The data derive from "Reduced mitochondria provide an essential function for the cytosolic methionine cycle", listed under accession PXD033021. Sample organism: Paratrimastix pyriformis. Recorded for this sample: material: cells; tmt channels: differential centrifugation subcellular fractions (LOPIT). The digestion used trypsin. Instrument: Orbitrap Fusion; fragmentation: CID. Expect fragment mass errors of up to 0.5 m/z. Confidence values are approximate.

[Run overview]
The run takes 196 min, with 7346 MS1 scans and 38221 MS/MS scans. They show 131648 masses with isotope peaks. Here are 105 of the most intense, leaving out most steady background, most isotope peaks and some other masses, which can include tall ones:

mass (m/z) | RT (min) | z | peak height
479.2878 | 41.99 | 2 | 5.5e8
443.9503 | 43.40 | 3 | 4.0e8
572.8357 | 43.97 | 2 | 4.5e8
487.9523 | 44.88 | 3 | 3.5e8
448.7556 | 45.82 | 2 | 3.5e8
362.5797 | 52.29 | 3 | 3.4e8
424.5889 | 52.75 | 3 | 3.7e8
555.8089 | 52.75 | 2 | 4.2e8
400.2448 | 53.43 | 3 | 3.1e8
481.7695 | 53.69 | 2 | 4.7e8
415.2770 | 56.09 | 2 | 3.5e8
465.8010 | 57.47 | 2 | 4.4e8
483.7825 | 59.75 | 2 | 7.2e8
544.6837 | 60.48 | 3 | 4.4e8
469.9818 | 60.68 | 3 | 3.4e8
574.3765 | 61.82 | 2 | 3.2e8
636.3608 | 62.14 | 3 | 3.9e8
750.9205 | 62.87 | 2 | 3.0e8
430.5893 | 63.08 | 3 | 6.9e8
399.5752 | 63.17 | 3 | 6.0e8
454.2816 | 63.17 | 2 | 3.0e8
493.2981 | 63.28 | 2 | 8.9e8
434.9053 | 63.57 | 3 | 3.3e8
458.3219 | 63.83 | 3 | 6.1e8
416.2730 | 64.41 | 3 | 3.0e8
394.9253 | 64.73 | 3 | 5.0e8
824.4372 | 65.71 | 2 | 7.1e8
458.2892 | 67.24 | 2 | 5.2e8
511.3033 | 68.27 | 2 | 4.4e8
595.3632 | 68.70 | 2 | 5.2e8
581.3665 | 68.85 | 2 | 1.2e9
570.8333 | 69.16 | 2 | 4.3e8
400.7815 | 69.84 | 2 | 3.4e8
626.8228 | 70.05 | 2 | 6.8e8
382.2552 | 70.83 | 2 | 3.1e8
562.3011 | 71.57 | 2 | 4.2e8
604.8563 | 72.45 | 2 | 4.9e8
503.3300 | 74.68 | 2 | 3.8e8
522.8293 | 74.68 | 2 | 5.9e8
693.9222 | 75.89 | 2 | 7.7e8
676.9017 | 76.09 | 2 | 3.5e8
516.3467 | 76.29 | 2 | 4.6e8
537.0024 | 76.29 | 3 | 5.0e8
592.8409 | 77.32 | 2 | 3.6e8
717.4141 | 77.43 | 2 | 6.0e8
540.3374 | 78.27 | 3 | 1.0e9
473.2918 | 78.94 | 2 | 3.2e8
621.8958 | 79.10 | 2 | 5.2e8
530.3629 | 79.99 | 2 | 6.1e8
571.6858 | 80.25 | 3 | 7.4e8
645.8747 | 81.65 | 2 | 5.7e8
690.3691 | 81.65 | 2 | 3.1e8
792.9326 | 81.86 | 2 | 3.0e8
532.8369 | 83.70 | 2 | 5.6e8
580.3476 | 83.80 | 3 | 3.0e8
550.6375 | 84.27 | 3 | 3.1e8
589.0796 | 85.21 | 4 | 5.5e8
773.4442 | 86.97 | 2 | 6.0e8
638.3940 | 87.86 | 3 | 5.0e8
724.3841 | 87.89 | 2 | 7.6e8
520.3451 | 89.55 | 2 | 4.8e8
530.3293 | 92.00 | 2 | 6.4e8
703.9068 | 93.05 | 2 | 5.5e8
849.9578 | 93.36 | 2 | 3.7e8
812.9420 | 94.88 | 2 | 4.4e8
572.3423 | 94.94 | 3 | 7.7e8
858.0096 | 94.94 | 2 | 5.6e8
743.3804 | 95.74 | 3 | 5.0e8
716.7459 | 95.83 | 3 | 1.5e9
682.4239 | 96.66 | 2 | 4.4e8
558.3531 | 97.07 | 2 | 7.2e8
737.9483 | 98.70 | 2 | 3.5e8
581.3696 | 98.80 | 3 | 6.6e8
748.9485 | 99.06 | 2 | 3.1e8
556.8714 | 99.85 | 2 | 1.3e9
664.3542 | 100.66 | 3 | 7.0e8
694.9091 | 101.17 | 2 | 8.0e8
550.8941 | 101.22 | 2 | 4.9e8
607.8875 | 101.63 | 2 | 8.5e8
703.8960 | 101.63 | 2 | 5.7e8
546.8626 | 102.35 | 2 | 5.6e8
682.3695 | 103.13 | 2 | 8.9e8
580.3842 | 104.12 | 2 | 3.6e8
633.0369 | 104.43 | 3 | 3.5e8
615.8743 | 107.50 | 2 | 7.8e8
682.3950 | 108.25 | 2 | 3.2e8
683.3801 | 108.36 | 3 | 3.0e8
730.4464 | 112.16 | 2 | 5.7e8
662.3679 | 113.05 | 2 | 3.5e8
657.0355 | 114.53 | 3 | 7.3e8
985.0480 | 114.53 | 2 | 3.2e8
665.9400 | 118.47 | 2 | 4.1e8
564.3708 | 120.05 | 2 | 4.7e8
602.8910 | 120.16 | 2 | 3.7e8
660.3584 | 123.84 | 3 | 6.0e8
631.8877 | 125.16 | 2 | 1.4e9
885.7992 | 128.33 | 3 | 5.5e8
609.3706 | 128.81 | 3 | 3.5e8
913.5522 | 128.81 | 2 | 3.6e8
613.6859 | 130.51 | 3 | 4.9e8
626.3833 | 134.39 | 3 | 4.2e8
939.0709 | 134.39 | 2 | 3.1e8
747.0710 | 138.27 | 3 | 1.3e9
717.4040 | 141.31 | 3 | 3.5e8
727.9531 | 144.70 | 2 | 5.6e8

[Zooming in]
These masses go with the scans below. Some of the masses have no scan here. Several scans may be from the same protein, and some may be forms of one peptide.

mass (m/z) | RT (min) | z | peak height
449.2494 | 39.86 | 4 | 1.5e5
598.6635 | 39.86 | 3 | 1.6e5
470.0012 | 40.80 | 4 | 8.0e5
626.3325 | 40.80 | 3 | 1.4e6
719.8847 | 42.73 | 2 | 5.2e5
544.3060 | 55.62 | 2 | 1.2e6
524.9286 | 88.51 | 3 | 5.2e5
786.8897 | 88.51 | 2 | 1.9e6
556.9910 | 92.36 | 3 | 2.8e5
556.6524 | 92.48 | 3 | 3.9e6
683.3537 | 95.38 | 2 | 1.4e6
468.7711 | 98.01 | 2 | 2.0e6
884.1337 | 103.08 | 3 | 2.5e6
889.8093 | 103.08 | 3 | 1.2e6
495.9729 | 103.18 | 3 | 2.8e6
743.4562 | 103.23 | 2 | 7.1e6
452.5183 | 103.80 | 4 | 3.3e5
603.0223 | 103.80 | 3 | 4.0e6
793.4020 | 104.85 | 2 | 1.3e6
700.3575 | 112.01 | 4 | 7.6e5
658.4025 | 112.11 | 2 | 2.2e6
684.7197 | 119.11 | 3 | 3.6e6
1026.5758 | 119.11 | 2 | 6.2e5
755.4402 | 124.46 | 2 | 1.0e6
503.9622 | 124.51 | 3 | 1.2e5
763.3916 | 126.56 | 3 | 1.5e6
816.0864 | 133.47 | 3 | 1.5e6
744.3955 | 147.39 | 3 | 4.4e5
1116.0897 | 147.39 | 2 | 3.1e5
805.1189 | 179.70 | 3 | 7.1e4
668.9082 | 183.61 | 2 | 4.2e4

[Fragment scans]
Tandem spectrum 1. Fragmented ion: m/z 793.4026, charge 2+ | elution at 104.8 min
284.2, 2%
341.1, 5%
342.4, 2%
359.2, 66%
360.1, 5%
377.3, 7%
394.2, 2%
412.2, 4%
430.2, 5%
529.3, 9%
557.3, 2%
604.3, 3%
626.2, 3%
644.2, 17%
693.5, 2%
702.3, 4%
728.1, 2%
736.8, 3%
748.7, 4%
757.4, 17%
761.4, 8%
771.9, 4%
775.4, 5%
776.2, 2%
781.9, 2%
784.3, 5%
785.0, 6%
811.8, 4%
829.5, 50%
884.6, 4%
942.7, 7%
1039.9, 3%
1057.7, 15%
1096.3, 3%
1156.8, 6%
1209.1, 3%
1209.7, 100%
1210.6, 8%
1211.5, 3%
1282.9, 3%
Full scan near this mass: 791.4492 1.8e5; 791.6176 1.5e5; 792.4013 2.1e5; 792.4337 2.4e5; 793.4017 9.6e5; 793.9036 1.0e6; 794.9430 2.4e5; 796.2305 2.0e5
Putative peptide: none found

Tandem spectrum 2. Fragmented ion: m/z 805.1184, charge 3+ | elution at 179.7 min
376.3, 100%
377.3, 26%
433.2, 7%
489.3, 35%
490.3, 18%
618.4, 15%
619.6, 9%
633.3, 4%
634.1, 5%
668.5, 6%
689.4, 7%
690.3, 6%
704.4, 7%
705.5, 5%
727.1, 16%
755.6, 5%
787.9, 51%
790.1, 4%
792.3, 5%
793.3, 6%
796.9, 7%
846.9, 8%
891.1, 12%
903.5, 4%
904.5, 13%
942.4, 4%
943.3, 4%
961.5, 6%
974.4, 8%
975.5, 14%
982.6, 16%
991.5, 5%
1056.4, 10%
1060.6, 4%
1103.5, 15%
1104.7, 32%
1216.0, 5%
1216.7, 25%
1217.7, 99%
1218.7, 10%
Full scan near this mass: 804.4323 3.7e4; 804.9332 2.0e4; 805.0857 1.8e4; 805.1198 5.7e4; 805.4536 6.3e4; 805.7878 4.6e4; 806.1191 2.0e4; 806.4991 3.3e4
Putative peptide: [TMT6plex]-VDLASLLDPSLVGSIATVEER (prob. 90%)
Protein: Lysosomal alpha-mannosidase (PAPYR_630, A0ABQ8UYI2)
Ion assignments: 433.2: y3, 633.3: y5, 668.5: b11-H2O++, 704.4: y6, 727.1: b12++, 755.6: b13++, 790.1: b14-H2O++, 793.3: y15++, 891.1: b16++, 904.5: y8, 961.5: y9, 1056.4: b8, 1060.6: y10

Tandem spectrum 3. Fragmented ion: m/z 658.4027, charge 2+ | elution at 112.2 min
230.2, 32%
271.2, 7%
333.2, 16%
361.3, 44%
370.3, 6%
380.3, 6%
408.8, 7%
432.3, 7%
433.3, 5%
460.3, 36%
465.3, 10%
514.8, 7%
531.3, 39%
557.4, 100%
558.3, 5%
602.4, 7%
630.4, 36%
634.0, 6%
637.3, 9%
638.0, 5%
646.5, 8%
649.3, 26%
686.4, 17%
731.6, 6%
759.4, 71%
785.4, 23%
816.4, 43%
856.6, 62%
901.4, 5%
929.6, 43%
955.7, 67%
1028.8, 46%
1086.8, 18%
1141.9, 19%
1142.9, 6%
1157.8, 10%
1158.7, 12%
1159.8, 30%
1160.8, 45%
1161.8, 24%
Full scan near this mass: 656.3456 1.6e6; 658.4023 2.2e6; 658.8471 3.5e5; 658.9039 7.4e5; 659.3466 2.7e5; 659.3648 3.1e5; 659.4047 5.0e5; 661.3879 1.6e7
Putative peptide: [TMT6plex]-MVAVEGIVIR (prob. 99%)
Protein: MCM OB domain-containing protein (PAPYR_488, A0ABQ8UVM3)
Ion assignments: 271.2: y2-NH3, 333.2: a1, 361.3: b1, 370.3: y3-NH3, 432.3: a2, 460.3: b2, 531.3: b3, 557.4: y5, 558.3: y5 isotope, 602.4: a4, 630.4: b4, 649.3: prec-H2O++, 686.4: y6, 731.6: a5, 759.4: b5, 785.4: y7, 816.4: b6, 856.6: y8, 929.6: b7, 955.7: y9, 1028.8: b8, 1141.9: b9, 1142.9: b9 isotope

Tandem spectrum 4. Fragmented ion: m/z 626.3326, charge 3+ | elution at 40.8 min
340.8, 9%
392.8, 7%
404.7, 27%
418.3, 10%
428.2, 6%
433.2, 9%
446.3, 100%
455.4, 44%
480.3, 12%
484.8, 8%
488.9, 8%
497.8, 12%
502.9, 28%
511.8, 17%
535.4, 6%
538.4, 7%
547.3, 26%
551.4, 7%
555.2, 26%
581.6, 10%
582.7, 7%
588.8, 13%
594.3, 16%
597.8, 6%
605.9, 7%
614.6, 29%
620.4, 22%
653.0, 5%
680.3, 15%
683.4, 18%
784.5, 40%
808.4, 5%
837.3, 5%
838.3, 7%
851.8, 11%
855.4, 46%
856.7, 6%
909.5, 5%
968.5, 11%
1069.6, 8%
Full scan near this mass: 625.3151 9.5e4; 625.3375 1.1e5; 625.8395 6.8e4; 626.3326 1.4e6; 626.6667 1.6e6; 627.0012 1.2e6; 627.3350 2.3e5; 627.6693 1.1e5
Putative peptide: [TMT6plex]-LHAEQTLATQHNER (prob. 99%)
Protein: RNA helicase (PAPYR_8073, A0ABQ8UBL3)
Ion assignments: 340.8: b4++, 392.8: y6++, 404.7: b5++, 418.3: y3, 428.2: y7++, 455.4: b6++, 480.3: b2, 484.8: y8++, 502.9: b7-H2O++, 511.8: b7++, 535.4: y9++, 547.3: b8++, 551.4: b3, 555.2: y4, 588.8: b9-H2O++, 597.8: b9++, 620.4: prec-H2O+++, 653.0: b10-H2O++, 680.3: b4, 683.4: y5, 784.5: y6, 808.4: b5, 838.3: y7-NH3, 851.8: b13++, 855.4: y7, 909.5: b6, 968.5: y8, 1069.6: y9

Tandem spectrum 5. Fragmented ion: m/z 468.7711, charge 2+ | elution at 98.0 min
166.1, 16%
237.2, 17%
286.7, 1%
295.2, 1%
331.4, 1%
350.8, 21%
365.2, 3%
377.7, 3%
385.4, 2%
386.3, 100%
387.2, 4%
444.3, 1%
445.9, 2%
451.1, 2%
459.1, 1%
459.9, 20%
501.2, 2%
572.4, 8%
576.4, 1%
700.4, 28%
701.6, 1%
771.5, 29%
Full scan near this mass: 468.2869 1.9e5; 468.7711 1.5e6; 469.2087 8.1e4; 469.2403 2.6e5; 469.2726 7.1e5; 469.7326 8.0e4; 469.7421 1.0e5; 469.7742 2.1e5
Putative peptide: [TMT6plex]-TLGAQAF (prob. 99%)
Protein: Uncharacterized protein (PAPYR_2587, A0ABQ8USS2)
Ion assignments: 166.1: y1, 237.2: y2, 365.2: y3, 459.9: prec-H2O++, 501.2: b3, 572.4: b4, 700.4: b5, 771.5: b6

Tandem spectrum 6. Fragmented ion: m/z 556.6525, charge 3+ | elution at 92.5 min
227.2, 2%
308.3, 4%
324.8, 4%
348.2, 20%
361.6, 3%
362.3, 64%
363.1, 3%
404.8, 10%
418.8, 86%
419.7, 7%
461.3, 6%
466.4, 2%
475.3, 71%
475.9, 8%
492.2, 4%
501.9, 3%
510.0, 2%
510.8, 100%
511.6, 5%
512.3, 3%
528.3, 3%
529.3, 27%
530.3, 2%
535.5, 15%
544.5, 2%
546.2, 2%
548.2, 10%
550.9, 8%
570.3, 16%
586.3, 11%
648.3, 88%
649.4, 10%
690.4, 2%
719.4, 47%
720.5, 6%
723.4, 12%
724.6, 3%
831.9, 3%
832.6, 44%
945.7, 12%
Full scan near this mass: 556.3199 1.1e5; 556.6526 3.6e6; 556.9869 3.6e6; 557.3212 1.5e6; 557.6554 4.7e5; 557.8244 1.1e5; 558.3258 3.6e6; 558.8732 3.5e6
Putative peptide: [TMT6plex]-IADGHLLAPYVNR (prob. 99%)
Protein: Serine/threonine-protein kinase EDR1 (PAPYR_1364, A0ABQ8UST4)
Ion assignments: 324.8: y5++, 362.3: b5++, 418.8: b6++, 475.3: b7++, 501.9: b8-H2O++, 510.8: b8++, 529.3: b3, 530.3: b3 isotope, 570.3: y10++, 586.3: b4, 648.3: y5, 649.4: y5 isotope, 690.4: b11++, 719.4: y6, 720.5: y6 isotope, 723.4: b5, 724.6: b5 isotope, 832.6: y7, 945.7: y8

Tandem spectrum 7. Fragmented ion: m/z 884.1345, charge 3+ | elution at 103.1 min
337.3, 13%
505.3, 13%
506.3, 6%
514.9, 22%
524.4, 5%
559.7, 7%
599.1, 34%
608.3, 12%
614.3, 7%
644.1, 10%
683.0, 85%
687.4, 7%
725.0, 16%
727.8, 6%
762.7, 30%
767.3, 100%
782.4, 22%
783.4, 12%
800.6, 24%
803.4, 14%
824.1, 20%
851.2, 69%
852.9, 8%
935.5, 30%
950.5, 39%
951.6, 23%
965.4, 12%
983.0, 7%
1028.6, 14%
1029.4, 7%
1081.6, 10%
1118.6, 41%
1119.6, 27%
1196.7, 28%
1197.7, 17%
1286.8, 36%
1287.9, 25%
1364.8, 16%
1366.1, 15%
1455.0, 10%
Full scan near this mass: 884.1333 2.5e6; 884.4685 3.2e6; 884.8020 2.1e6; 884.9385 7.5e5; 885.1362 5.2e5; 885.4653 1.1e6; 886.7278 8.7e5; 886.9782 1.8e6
Putative peptide: [TMT6plex]-TPADPAPAPAPAPAPAPPVTAADMAR (prob. 90%)
Protein: ATP-grasp domain-containing protein (PAPYR_3956, A0ABQ8UL09)
Ion assignments: 514.9: y10++, 524.4: b9++, 559.7: b10++, 599.1: y12++, 614.3: b4, 644.1: b12++, 683.0: y14++, 727.8: b14++, 767.3: y16++, 782.4: b6, 783.4: b6 isotope, 851.2: y18++, 935.5: y20++, 950.5: b8, 951.6: b8 isotope, 1028.6: y10, 1029.4: y10 isotope, 1081.6: y11-H2O, 1118.6: b10, 1119.6: b10 isotope, 1196.7: y12, 1286.8: b12, 1287.9: b12 isotope, 1364.8: y14, 1455.0: b14

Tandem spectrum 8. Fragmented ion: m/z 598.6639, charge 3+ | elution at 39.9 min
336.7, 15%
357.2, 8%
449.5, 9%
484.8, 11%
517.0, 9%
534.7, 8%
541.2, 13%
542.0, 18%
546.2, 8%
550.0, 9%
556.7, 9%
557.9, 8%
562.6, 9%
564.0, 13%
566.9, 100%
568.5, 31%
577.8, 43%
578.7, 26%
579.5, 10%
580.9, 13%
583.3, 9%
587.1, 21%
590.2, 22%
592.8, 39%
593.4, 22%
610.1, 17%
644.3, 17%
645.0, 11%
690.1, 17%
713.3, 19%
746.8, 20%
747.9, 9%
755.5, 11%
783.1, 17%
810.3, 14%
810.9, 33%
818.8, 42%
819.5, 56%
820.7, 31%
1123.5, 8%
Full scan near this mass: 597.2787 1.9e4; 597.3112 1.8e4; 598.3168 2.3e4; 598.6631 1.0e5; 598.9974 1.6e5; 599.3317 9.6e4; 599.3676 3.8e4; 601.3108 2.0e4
Putative peptide: [TMT6plex]-ATNRPQALHC[Carbamidomethyl]LQR (prob. 99%)
Protein: Uncharacterized protein (PAPYR_7294, A0ABQ8UDC2)
Ion assignments: 336.7: b4++, 357.2: y5++, 449.5: y7++ or b6++, 484.8: b7++, 592.8: prec-H2O+++, 610.1: b9++, 690.1: b10++, 713.3: y5, 810.9: b12++

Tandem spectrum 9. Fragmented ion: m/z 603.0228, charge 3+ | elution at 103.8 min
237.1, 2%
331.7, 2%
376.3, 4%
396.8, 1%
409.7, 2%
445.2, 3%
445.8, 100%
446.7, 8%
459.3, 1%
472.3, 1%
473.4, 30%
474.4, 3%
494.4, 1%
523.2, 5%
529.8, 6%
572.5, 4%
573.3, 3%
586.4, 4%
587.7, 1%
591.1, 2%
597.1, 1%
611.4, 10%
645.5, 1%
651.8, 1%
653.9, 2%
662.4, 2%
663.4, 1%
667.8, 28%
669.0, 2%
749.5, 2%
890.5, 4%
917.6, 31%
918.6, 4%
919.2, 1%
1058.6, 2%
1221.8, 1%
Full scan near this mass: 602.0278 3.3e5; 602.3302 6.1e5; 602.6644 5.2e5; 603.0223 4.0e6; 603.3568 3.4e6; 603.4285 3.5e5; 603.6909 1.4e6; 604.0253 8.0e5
Putative peptide: [TMT6plex]-RFEIDPAYLPK[TMT6plex] (prob. 99%)
Protein: Uncharacterized protein (PAPYR_3364, A0ABQ8UUE1)
Ion assignments: 237.1: y2++, 376.3: y1, 445.8: b5++, 473.4: y2, 474.4: y2 isotope, 529.8: b7++, 573.3: y8++, 586.4: y3, 611.4: b8++, 662.4: b3, 663.4: b3 isotope, 667.8: b9++, 749.5: y4, 890.5: b5, 917.6: y6, 918.6: y6 isotope, 1058.6: b7

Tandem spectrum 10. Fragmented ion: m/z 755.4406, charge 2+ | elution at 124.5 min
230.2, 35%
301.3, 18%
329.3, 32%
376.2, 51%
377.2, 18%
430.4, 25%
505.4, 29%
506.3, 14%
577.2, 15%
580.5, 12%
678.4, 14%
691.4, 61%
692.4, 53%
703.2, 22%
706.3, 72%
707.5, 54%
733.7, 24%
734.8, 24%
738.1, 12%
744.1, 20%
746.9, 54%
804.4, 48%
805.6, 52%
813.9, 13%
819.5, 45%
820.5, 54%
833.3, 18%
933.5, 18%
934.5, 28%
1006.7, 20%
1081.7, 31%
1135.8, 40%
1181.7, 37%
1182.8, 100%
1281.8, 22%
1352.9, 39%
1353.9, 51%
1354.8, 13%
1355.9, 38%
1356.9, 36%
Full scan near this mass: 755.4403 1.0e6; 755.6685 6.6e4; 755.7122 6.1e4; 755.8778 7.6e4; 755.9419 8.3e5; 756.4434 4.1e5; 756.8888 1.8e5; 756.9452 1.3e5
Putative peptide: [TMT6plex]-VTFEIWEK[TMT6plex] (prob. 99%)
Protein: Uncharacterized protein (PAPYR_7294, A0ABQ8UDC2)
Ion assignments: 301.3: a1, 329.3: b1, 376.2: y1, 377.2: y1 isotope, 430.4: b2, 505.4: y2, 577.2: b3, 678.4: a4, 691.4: y3, 706.3: b4, 804.4: y4, 819.5: b5, 933.5: y5, 1181.7: y7

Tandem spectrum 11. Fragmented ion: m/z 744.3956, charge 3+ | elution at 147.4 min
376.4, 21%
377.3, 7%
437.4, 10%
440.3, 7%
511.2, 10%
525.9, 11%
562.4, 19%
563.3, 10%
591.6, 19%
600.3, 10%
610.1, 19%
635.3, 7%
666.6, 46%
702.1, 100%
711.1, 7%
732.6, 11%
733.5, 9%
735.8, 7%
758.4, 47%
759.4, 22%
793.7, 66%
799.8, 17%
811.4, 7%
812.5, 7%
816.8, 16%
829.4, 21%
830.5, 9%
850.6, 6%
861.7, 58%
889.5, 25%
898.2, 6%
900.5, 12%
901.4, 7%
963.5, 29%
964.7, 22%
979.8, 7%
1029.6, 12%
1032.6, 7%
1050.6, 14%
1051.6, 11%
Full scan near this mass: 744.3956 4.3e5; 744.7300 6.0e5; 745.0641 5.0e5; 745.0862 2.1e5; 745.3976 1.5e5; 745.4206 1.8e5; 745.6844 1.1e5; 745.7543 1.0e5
Putative peptide: [TMT6plex]-FEWTGISPALAAGTYYVR (prob. 99%)
Protein: Fibronectin type-III domain-containing protein (PAPYR_7667, A0ABQ8UJH4)
Ion assignments: 377.3: b1, 437.4: y3, 525.9: b7++, 591.6: y11++, 600.3: y4, 610.1: b9++, 666.6: b10++, 702.1: b11++, 711.1: y14-H2O++, 758.4: y6, 759.4: y6 isotope, 811.4: y7-H2O, 816.8: b14++, 829.4: y7, 830.5: y7 isotope, 850.6: b5, 898.2: b15++, 900.5: y8, 901.4: y8 isotope, 963.5: b6, 964.7: b6 isotope, 979.8: b16++, 1032.6: b7-H2O, 1050.6: b7, 1051.6: b7 isotope

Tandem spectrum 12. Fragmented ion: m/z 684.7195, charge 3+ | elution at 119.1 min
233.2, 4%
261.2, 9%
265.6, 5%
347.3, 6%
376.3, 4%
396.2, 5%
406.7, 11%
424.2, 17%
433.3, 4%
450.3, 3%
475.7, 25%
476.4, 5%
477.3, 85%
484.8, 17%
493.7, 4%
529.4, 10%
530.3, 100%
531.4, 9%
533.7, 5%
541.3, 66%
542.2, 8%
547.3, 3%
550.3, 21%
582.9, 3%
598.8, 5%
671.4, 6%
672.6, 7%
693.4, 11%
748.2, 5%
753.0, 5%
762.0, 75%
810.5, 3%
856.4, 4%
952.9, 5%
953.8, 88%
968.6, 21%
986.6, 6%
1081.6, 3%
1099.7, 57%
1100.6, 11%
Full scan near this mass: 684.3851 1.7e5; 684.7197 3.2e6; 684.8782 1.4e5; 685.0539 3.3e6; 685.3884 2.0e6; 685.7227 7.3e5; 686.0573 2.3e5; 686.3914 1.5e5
Putative peptide: [TMT6plex]-VTVPDASSLPYYPGK[TMT6plex] (prob. 99%)
Protein: Serine/threonine-protein kinase EDR1 (PAPYR_1364, A0ABQ8UST4)
Ion assignments: 347.3: y4++, 376.3: y1, 406.7: b6++, 433.3: y2, 450.3: b7++, 477.3: y6++, 484.8: b8-H2O++, 493.7: b8++, 529.4: b3, 530.3: y3, 531.4: y3 isotope, 533.7: y7++, 541.3: b9-H2O++, 550.3: b9++, 598.8: b10++, 671.4: b11-H2O++, 693.4: y4, 753.0: b12-H2O++, 762.0: b12++, 810.5: b13++, 856.4: y5, 953.8: y6, 968.6: b8-H2O, 986.6: b8, 1081.6: b9-H2O, 1099.7: b9, 1100.6: b9 isotope

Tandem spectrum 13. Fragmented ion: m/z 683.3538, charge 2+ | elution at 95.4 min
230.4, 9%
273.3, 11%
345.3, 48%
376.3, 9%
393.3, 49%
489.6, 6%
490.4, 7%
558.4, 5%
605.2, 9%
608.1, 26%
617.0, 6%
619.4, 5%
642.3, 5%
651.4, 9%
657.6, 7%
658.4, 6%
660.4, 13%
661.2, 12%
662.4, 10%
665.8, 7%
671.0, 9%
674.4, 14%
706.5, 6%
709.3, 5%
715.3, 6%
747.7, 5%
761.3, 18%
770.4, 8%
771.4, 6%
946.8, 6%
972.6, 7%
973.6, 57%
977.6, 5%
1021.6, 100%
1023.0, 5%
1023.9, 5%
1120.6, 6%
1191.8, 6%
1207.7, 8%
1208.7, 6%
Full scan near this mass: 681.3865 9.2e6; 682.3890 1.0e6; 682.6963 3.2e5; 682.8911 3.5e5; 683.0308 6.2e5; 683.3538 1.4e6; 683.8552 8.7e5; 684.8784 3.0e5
Putative peptide: [TMT6plex]-DPAFTPDFAR (prob. 99%)
Protein: Uncharacterized protein (PAPYR_3364, A0ABQ8UUE1)
Ion assignments: 345.3: b1, 376.3: y3-NH3, 393.3: y3, 490.4: y4-H2O, 605.2: y5, 642.3: b4-H2O, 660.4: b4, 674.4: prec-H2O++, 706.5: y6, 761.3: b5, 973.6: b7, 1021.6: y9, 1120.6: b8, 1191.8: b9

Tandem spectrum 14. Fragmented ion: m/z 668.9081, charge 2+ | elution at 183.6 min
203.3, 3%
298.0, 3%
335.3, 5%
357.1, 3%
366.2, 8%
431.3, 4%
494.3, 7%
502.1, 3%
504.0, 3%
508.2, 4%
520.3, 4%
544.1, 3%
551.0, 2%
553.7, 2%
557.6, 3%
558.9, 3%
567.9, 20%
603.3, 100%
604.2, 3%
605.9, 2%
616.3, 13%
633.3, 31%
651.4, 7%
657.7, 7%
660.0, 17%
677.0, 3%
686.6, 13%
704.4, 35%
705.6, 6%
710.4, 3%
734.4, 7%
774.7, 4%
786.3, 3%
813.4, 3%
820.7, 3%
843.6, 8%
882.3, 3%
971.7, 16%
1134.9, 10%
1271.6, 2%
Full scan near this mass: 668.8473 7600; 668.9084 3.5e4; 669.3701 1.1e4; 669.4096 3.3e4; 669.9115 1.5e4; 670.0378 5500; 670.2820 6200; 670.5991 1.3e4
Putative peptide: [TMT6plex]-LLFTPGLYAL (prob. 75%); else other (prob. 25%)
Protein: Uncharacterized protein (PAPYR_8494, A0ABQ8UAJ0), if the peptide is right
Ion assignments: 203.3: y2, 366.2: y3, 603.3: b3, 604.2: b3 isotope, 633.3: y6, 660.0: prec-H2O++, 686.6: b4-H2O, 704.4: b4, 705.6: b4 isotope, 734.4: y7, 971.7: b7, 1134.9: b8

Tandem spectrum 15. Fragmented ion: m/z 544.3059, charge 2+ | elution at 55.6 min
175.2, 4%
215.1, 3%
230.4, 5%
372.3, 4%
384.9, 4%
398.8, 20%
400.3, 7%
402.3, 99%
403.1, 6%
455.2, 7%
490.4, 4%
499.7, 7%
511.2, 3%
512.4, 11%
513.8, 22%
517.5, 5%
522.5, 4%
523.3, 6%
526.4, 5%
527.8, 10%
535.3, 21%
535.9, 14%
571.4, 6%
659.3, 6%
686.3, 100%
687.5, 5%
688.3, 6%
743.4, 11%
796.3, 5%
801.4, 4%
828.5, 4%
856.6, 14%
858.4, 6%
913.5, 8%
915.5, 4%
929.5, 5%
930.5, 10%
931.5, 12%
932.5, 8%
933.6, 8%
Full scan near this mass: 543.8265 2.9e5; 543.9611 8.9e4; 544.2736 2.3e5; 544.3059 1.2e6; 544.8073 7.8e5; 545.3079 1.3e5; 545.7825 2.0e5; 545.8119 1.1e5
Putative peptide: [TMT6plex]-GLGNDGIGR (prob. 95%)
Protein: cAMP-regulated phosphoprotein 19-related protein (PAPYR_6983, A0ABQ8UGG2)
Ion assignments: 175.2: y1, 215.1: y2-NH3, 372.3: a2, 400.3: b2, 402.3: y4, 403.1: y4 isotope, 535.3: prec-H2O++, 571.4: b4, 686.3: b5, 687.5: b5 isotope, 688.3: y7, 743.4: b6, 801.4: y8, 828.5: a7, 856.6: b7, 913.5: b8

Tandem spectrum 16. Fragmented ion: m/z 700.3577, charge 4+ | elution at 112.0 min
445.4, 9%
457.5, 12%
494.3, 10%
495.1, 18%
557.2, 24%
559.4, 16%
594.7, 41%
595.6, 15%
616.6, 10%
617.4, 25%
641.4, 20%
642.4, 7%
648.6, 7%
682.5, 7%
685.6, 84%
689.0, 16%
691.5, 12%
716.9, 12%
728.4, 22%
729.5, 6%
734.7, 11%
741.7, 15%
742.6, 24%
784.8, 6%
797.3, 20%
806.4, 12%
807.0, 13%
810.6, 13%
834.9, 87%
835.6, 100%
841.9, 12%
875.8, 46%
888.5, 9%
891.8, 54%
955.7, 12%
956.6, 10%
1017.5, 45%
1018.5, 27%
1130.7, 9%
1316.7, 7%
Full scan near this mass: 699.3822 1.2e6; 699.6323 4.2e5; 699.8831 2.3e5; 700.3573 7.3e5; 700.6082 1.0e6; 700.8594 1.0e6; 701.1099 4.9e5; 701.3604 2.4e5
Putative peptide: [TMT6plex]-TYFSC[Carbamidomethyl]EIGEIHDVEELK[TMT6plex]DR (prob. 99%)
Protein: RNA helicase (PAPYR_8073, A0ABQ8UBL3)
Ion assignments: 445.4: y5++, 457.5: y9+++, 494.3: b2, 495.1: y10+++, 557.2: y12+++, 559.4: y7++, 641.4: b3, 642.4: b3 isotope, 685.6: y9++, 728.4: b4, 729.5: b4 isotope, 741.7: y10++, 806.4: y11++, 834.9: y12++, 841.9: b12++, 875.8: b18+++, 888.5: b5, 891.8: y13++, 955.7: b14++, 1017.5: b6, 1130.7: b7, 1316.7: b9

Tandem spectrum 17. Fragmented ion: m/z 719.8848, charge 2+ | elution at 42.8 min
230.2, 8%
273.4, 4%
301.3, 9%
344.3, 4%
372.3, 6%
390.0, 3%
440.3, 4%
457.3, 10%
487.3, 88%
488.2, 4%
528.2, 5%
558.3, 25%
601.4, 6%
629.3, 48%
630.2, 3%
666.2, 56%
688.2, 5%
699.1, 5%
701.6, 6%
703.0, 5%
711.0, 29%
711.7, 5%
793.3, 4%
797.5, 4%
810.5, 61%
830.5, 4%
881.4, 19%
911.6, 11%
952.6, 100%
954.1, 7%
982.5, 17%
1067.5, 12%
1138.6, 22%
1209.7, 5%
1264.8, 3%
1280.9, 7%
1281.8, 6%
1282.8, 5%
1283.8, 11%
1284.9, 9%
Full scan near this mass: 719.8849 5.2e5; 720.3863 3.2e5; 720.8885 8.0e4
Putative peptide: [TMT6plex]-AADAAPANAPAGGR (prob. 99%)
Protein: RNA helicase (PAPYR_8073, A0ABQ8UBL3)
Ion assignments: 273.4: a1, 301.3: b1, 344.3: a2, 372.3: b2, 440.3: y5-NH3, 457.3: y5, 487.3: b3, 488.2: b3 isotope, 528.2: y6, 558.3: b4, 601.4: a5, 629.3: b5, 630.2: b5 isotope, 711.0: prec-H2O++, 797.5: b7, 810.5: y9, 881.4: y10, 911.6: b8, 952.6: y11, 982.5: b9, 1067.5: y12, 1138.6: y13, 1264.8: b13

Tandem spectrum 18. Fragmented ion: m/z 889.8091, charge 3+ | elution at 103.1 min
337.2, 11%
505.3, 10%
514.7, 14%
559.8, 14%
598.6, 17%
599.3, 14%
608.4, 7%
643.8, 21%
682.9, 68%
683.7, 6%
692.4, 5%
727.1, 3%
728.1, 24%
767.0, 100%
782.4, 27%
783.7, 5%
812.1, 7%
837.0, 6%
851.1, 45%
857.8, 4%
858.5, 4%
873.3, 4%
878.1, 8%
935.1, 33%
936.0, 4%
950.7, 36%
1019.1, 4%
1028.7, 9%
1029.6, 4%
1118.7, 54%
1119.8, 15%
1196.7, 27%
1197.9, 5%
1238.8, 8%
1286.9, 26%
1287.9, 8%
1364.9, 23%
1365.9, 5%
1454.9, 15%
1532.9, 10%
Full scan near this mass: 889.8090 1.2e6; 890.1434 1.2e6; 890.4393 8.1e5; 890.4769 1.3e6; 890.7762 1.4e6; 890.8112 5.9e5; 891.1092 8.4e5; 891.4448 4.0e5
Putative peptide: [TMT6plex]-TPADPAPAPAPAPAPAPPVTAADM[Oxidation]AR isolated at M+1 (prob. 60%); else other (prob. 40%)
Protein: ATP-grasp domain-containing protein (PAPYR_3956, A0ABQ8UL09), if the peptide is right
Ion assignments: 559.8: b10++, 608.4: b11++, 692.4: b13++, 728.1: b14++, 782.4: b6, 812.1: b16++, 950.7: b8, 1118.7: b10, 1119.8: b10 isotope, 1286.9: b12, 1287.9: b12 isotope, 1454.9: b14

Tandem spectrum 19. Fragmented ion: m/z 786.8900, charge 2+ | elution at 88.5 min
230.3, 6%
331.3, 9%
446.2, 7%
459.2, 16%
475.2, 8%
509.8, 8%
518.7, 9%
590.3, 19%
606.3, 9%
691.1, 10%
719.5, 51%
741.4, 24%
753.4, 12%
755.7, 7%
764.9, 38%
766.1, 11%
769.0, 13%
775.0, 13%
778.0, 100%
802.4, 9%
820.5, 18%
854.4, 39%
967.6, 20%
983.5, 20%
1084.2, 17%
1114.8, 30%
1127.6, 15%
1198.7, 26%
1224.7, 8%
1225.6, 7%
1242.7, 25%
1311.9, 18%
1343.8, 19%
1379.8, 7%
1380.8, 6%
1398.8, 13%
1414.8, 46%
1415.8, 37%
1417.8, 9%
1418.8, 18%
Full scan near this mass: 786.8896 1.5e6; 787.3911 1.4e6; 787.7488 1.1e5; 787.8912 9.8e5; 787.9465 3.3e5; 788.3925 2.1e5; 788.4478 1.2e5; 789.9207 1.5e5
Putative peptide: [TMT6plex]-TQMETFC[Carbamidomethyl]ALSR (prob. 99%)
Protein: ATP-grasp domain-containing protein (PAPYR_3956, A0ABQ8UL09)
Ion assignments: 331.3: b1, 446.2: y4, 459.2: b2, 590.3: b3, 606.3: y5, 719.5: b4, 753.4: y6, 778.0: prec-H2O++, 802.4: b5-H2O, 820.5: b5, 854.4: y7, 967.6: b6, 983.5: y8, 1114.8: y9, 1127.6: b7, 1198.7: b8, 1224.7: y10-H2O, 1242.7: y10, 1311.9: b9, 1398.8: b10

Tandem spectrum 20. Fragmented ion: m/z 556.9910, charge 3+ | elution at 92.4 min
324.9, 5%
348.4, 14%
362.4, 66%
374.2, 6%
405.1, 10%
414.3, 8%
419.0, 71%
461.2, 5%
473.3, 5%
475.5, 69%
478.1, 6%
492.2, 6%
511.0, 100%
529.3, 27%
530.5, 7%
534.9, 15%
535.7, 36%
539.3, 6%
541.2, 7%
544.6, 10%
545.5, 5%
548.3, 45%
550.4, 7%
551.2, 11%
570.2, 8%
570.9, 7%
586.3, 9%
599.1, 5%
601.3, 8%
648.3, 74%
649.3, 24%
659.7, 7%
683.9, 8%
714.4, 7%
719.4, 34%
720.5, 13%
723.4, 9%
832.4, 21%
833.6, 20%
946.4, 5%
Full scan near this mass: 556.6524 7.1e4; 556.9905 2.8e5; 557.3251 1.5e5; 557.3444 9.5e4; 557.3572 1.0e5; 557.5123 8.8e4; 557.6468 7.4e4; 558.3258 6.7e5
Putative peptide: [TMT6plex]-IADGHLLAPYVNR isolated at M+1 (prob. 90%)
Protein: Serine/threonine-protein kinase EDR1 (PAPYR_1364, A0ABQ8UST4)
Ion assignments: 362.4: b5++, 414.3: b2, 419.0: b6++ or y11+++, 473.3: y8++, 475.5: b7++, 511.0: b8++, 529.3: b3, 530.5: b3 isotope, 570.2: y10++, 586.3: b4, 648.3: y5, 649.3: y5 isotope, 719.4: y6, 720.5: y6 isotope, 723.4: b5, 832.4: y7

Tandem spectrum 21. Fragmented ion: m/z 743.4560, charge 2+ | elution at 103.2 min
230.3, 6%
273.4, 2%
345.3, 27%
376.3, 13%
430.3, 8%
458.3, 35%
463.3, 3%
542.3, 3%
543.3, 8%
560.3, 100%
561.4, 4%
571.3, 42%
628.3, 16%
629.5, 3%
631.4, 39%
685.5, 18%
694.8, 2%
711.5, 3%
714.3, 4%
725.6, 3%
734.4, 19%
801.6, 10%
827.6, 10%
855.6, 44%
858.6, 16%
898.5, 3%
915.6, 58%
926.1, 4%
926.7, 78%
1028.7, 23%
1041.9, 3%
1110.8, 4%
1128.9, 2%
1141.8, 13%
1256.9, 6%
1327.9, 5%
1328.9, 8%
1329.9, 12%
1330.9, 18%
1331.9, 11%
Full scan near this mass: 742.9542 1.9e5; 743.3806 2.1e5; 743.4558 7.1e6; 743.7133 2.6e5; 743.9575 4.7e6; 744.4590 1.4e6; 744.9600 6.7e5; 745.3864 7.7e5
Putative peptide: [TMT6plex]-DLLGGGLAPSK[TMT6plex] (prob. 99%)
Protein: Splicing factor 3A subunit 1 (PAPYR_782, A0ABQ8UUG1)
Ion assignments: 345.3: b1, 376.3: y1, 458.3: b2, 463.3: y2, 560.3: y3, 561.4: y3 isotope, 571.3: b3 or y10++, 628.3: b4, 629.5: b4 isotope, 631.4: y4, 685.5: b5, 734.4: prec-H2O++, 801.6: y6, 827.6: a7, 855.6: b7, 858.6: y7, 915.6: y8, 926.7: b8, 1028.7: y9, 1110.8: b10, 1141.8: y10

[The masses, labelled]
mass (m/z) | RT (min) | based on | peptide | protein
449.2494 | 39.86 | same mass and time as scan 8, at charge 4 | [TMT6plex]-ATNRPQALHC[Carbamidomethyl]LQR | Uncharacterized protein (A0ABQ8UDC2)
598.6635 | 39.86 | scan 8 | [TMT6plex]-ATNRPQALHC[Carbamidomethyl]LQR | Uncharacterized protein (A0ABQ8UDC2)
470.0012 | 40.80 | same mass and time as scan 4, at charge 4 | [TMT6plex]-LHAEQTLATQHNER | RNA helicase (A0ABQ8UBL3)
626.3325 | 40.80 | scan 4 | [TMT6plex]-LHAEQTLATQHNER | RNA helicase (A0ABQ8UBL3)
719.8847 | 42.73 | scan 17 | [TMT6plex]-AADAAPANAPAGGR | RNA helicase (A0ABQ8UBL3)
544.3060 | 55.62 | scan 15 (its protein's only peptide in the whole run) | [TMT6plex]-GLGNDGIGR | cAMP-regulated phosphoprotein 19-related protein (A0ABQ8UGG2) (rests on one peptide)
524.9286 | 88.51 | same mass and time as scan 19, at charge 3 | [TMT6plex]-TQMETFC[Carbamidomethyl]ALSR | ATP-grasp domain-containing protein (A0ABQ8UL09)
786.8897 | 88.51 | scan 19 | [TMT6plex]-TQMETFC[Carbamidomethyl]ALSR | ATP-grasp domain-containing protein (A0ABQ8UL09)
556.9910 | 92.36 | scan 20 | [TMT6plex]-IADGHLLAPYVNR isolated at M+1 | Serine/threonine-protein kinase EDR1 (A0ABQ8UST4)
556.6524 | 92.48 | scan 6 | [TMT6plex]-IADGHLLAPYVNR | Serine/threonine-protein kinase EDR1 (A0ABQ8UST4)
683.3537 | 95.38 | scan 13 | [TMT6plex]-DPAFTPDFAR | Uncharacterized protein (A0ABQ8UUE1)
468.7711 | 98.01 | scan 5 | [TMT6plex]-TLGAQAF | Uncharacterized protein (A0ABQ8USS2)
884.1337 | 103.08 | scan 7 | [TMT6plex]-TPADPAPAPAPAPAPAPPVTAADMAR | ATP-grasp domain-containing protein (A0ABQ8UL09)
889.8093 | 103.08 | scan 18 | [TMT6plex]-TPADPAPAPAPAPAPAPPVTAADM[Oxidation]AR isolated at M+1 (uncertain) | ATP-grasp domain-containing protein (A0ABQ8UL09), if the peptide is right
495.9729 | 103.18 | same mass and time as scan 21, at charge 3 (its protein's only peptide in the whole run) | [TMT6plex]-DLLGGGLAPSK[TMT6plex] | Splicing factor 3A subunit 1 (A0ABQ8UUG1) (rests on one peptide)
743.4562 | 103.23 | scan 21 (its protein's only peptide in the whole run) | [TMT6plex]-DLLGGGLAPSK[TMT6plex] | Splicing factor 3A subunit 1 (A0ABQ8UUG1) (rests on one peptide)
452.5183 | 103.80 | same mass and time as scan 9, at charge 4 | [TMT6plex]-RFEIDPAYLPK[TMT6plex] | Uncharacterized protein (A0ABQ8UUE1)
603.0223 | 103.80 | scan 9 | [TMT6plex]-RFEIDPAYLPK[TMT6plex] | Uncharacterized protein (A0ABQ8UUE1)
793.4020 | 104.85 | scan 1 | unknown | -
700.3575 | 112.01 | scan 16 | [TMT6plex]-TYFSC[Carbamidomethyl]EIGEIHDVEELK[TMT6plex]DR | RNA helicase (A0ABQ8UBL3)
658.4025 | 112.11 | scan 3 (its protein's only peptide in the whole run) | [TMT6plex]-MVAVEGIVIR | MCM OB domain-containing protein (A0ABQ8UVM3) (rests on one peptide)
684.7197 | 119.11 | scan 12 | [TMT6plex]-VTVPDASSLPYYPGK[TMT6plex] | Serine/threonine-protein kinase EDR1 (A0ABQ8UST4)
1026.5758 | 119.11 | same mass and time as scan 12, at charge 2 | [TMT6plex]-VTVPDASSLPYYPGK[TMT6plex] | Serine/threonine-protein kinase EDR1 (A0ABQ8UST4)
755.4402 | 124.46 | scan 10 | [TMT6plex]-VTFEIWEK[TMT6plex] | Uncharacterized protein (A0ABQ8UDC2)
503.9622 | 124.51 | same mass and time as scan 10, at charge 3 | [TMT6plex]-VTFEIWEK[TMT6plex] | Uncharacterized protein (A0ABQ8UDC2)
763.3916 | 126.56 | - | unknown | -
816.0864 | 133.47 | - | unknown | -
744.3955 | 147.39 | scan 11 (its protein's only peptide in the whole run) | [TMT6plex]-FEWTGISPALAAGTYYVR | Fibronectin type-III domain-containing protein (A0ABQ8UJH4) (rests on one peptide)
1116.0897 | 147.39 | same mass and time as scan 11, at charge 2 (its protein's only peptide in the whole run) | [TMT6plex]-FEWTGISPALAAGTYYVR | Fibronectin type-III domain-containing protein (A0ABQ8UJH4) (rests on one peptide)
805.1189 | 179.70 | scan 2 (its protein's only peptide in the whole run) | [TMT6plex]-VDLASLLDPSLVGSIATVEER | Lysosomal alpha-mannosidase (A0ABQ8UYI2) (rests on one peptide)
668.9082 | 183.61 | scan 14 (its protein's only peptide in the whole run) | [TMT6plex]-LLFTPGLYAL (uncertain) | Uncharacterized protein (A0ABQ8UAJ0), if the peptide is right (rests on one peptide)

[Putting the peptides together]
- Scans 4, 16 and 17: 3 peptides of RNA helicase (PAPYR_8073, A0ABQ8UBL3). These scans cover residues 392-424 and 431-444 of its 824 residues.
- Scans 6, 12 and 20: 2 peptides of Serine/threonine-protein kinase EDR1 (PAPYR_1364, A0ABQ8UST4). These scans cover residues 110-124 and 234-246 of its 3339 residues.
- Scans 7 and 19: 2 peptides of ATP-grasp domain-containing protein (PAPYR_3956, A0ABQ8UL09). These scans cover residues 164-189 and 219-229 of its 386 residues. Scan 18 may belong here too.
- Scans 8 and 10: 2 peptides of Uncharacterized protein (PAPYR_7294, A0ABQ8UDC2). These scans cover residues 673-680 and 856-868 of its 888 residues.
- Scans 9 and 13: 2 peptides of Uncharacterized protein (PAPYR_3364, A0ABQ8UUE1). These scans cover residues 157-167 and 180-189 of its 458 residues.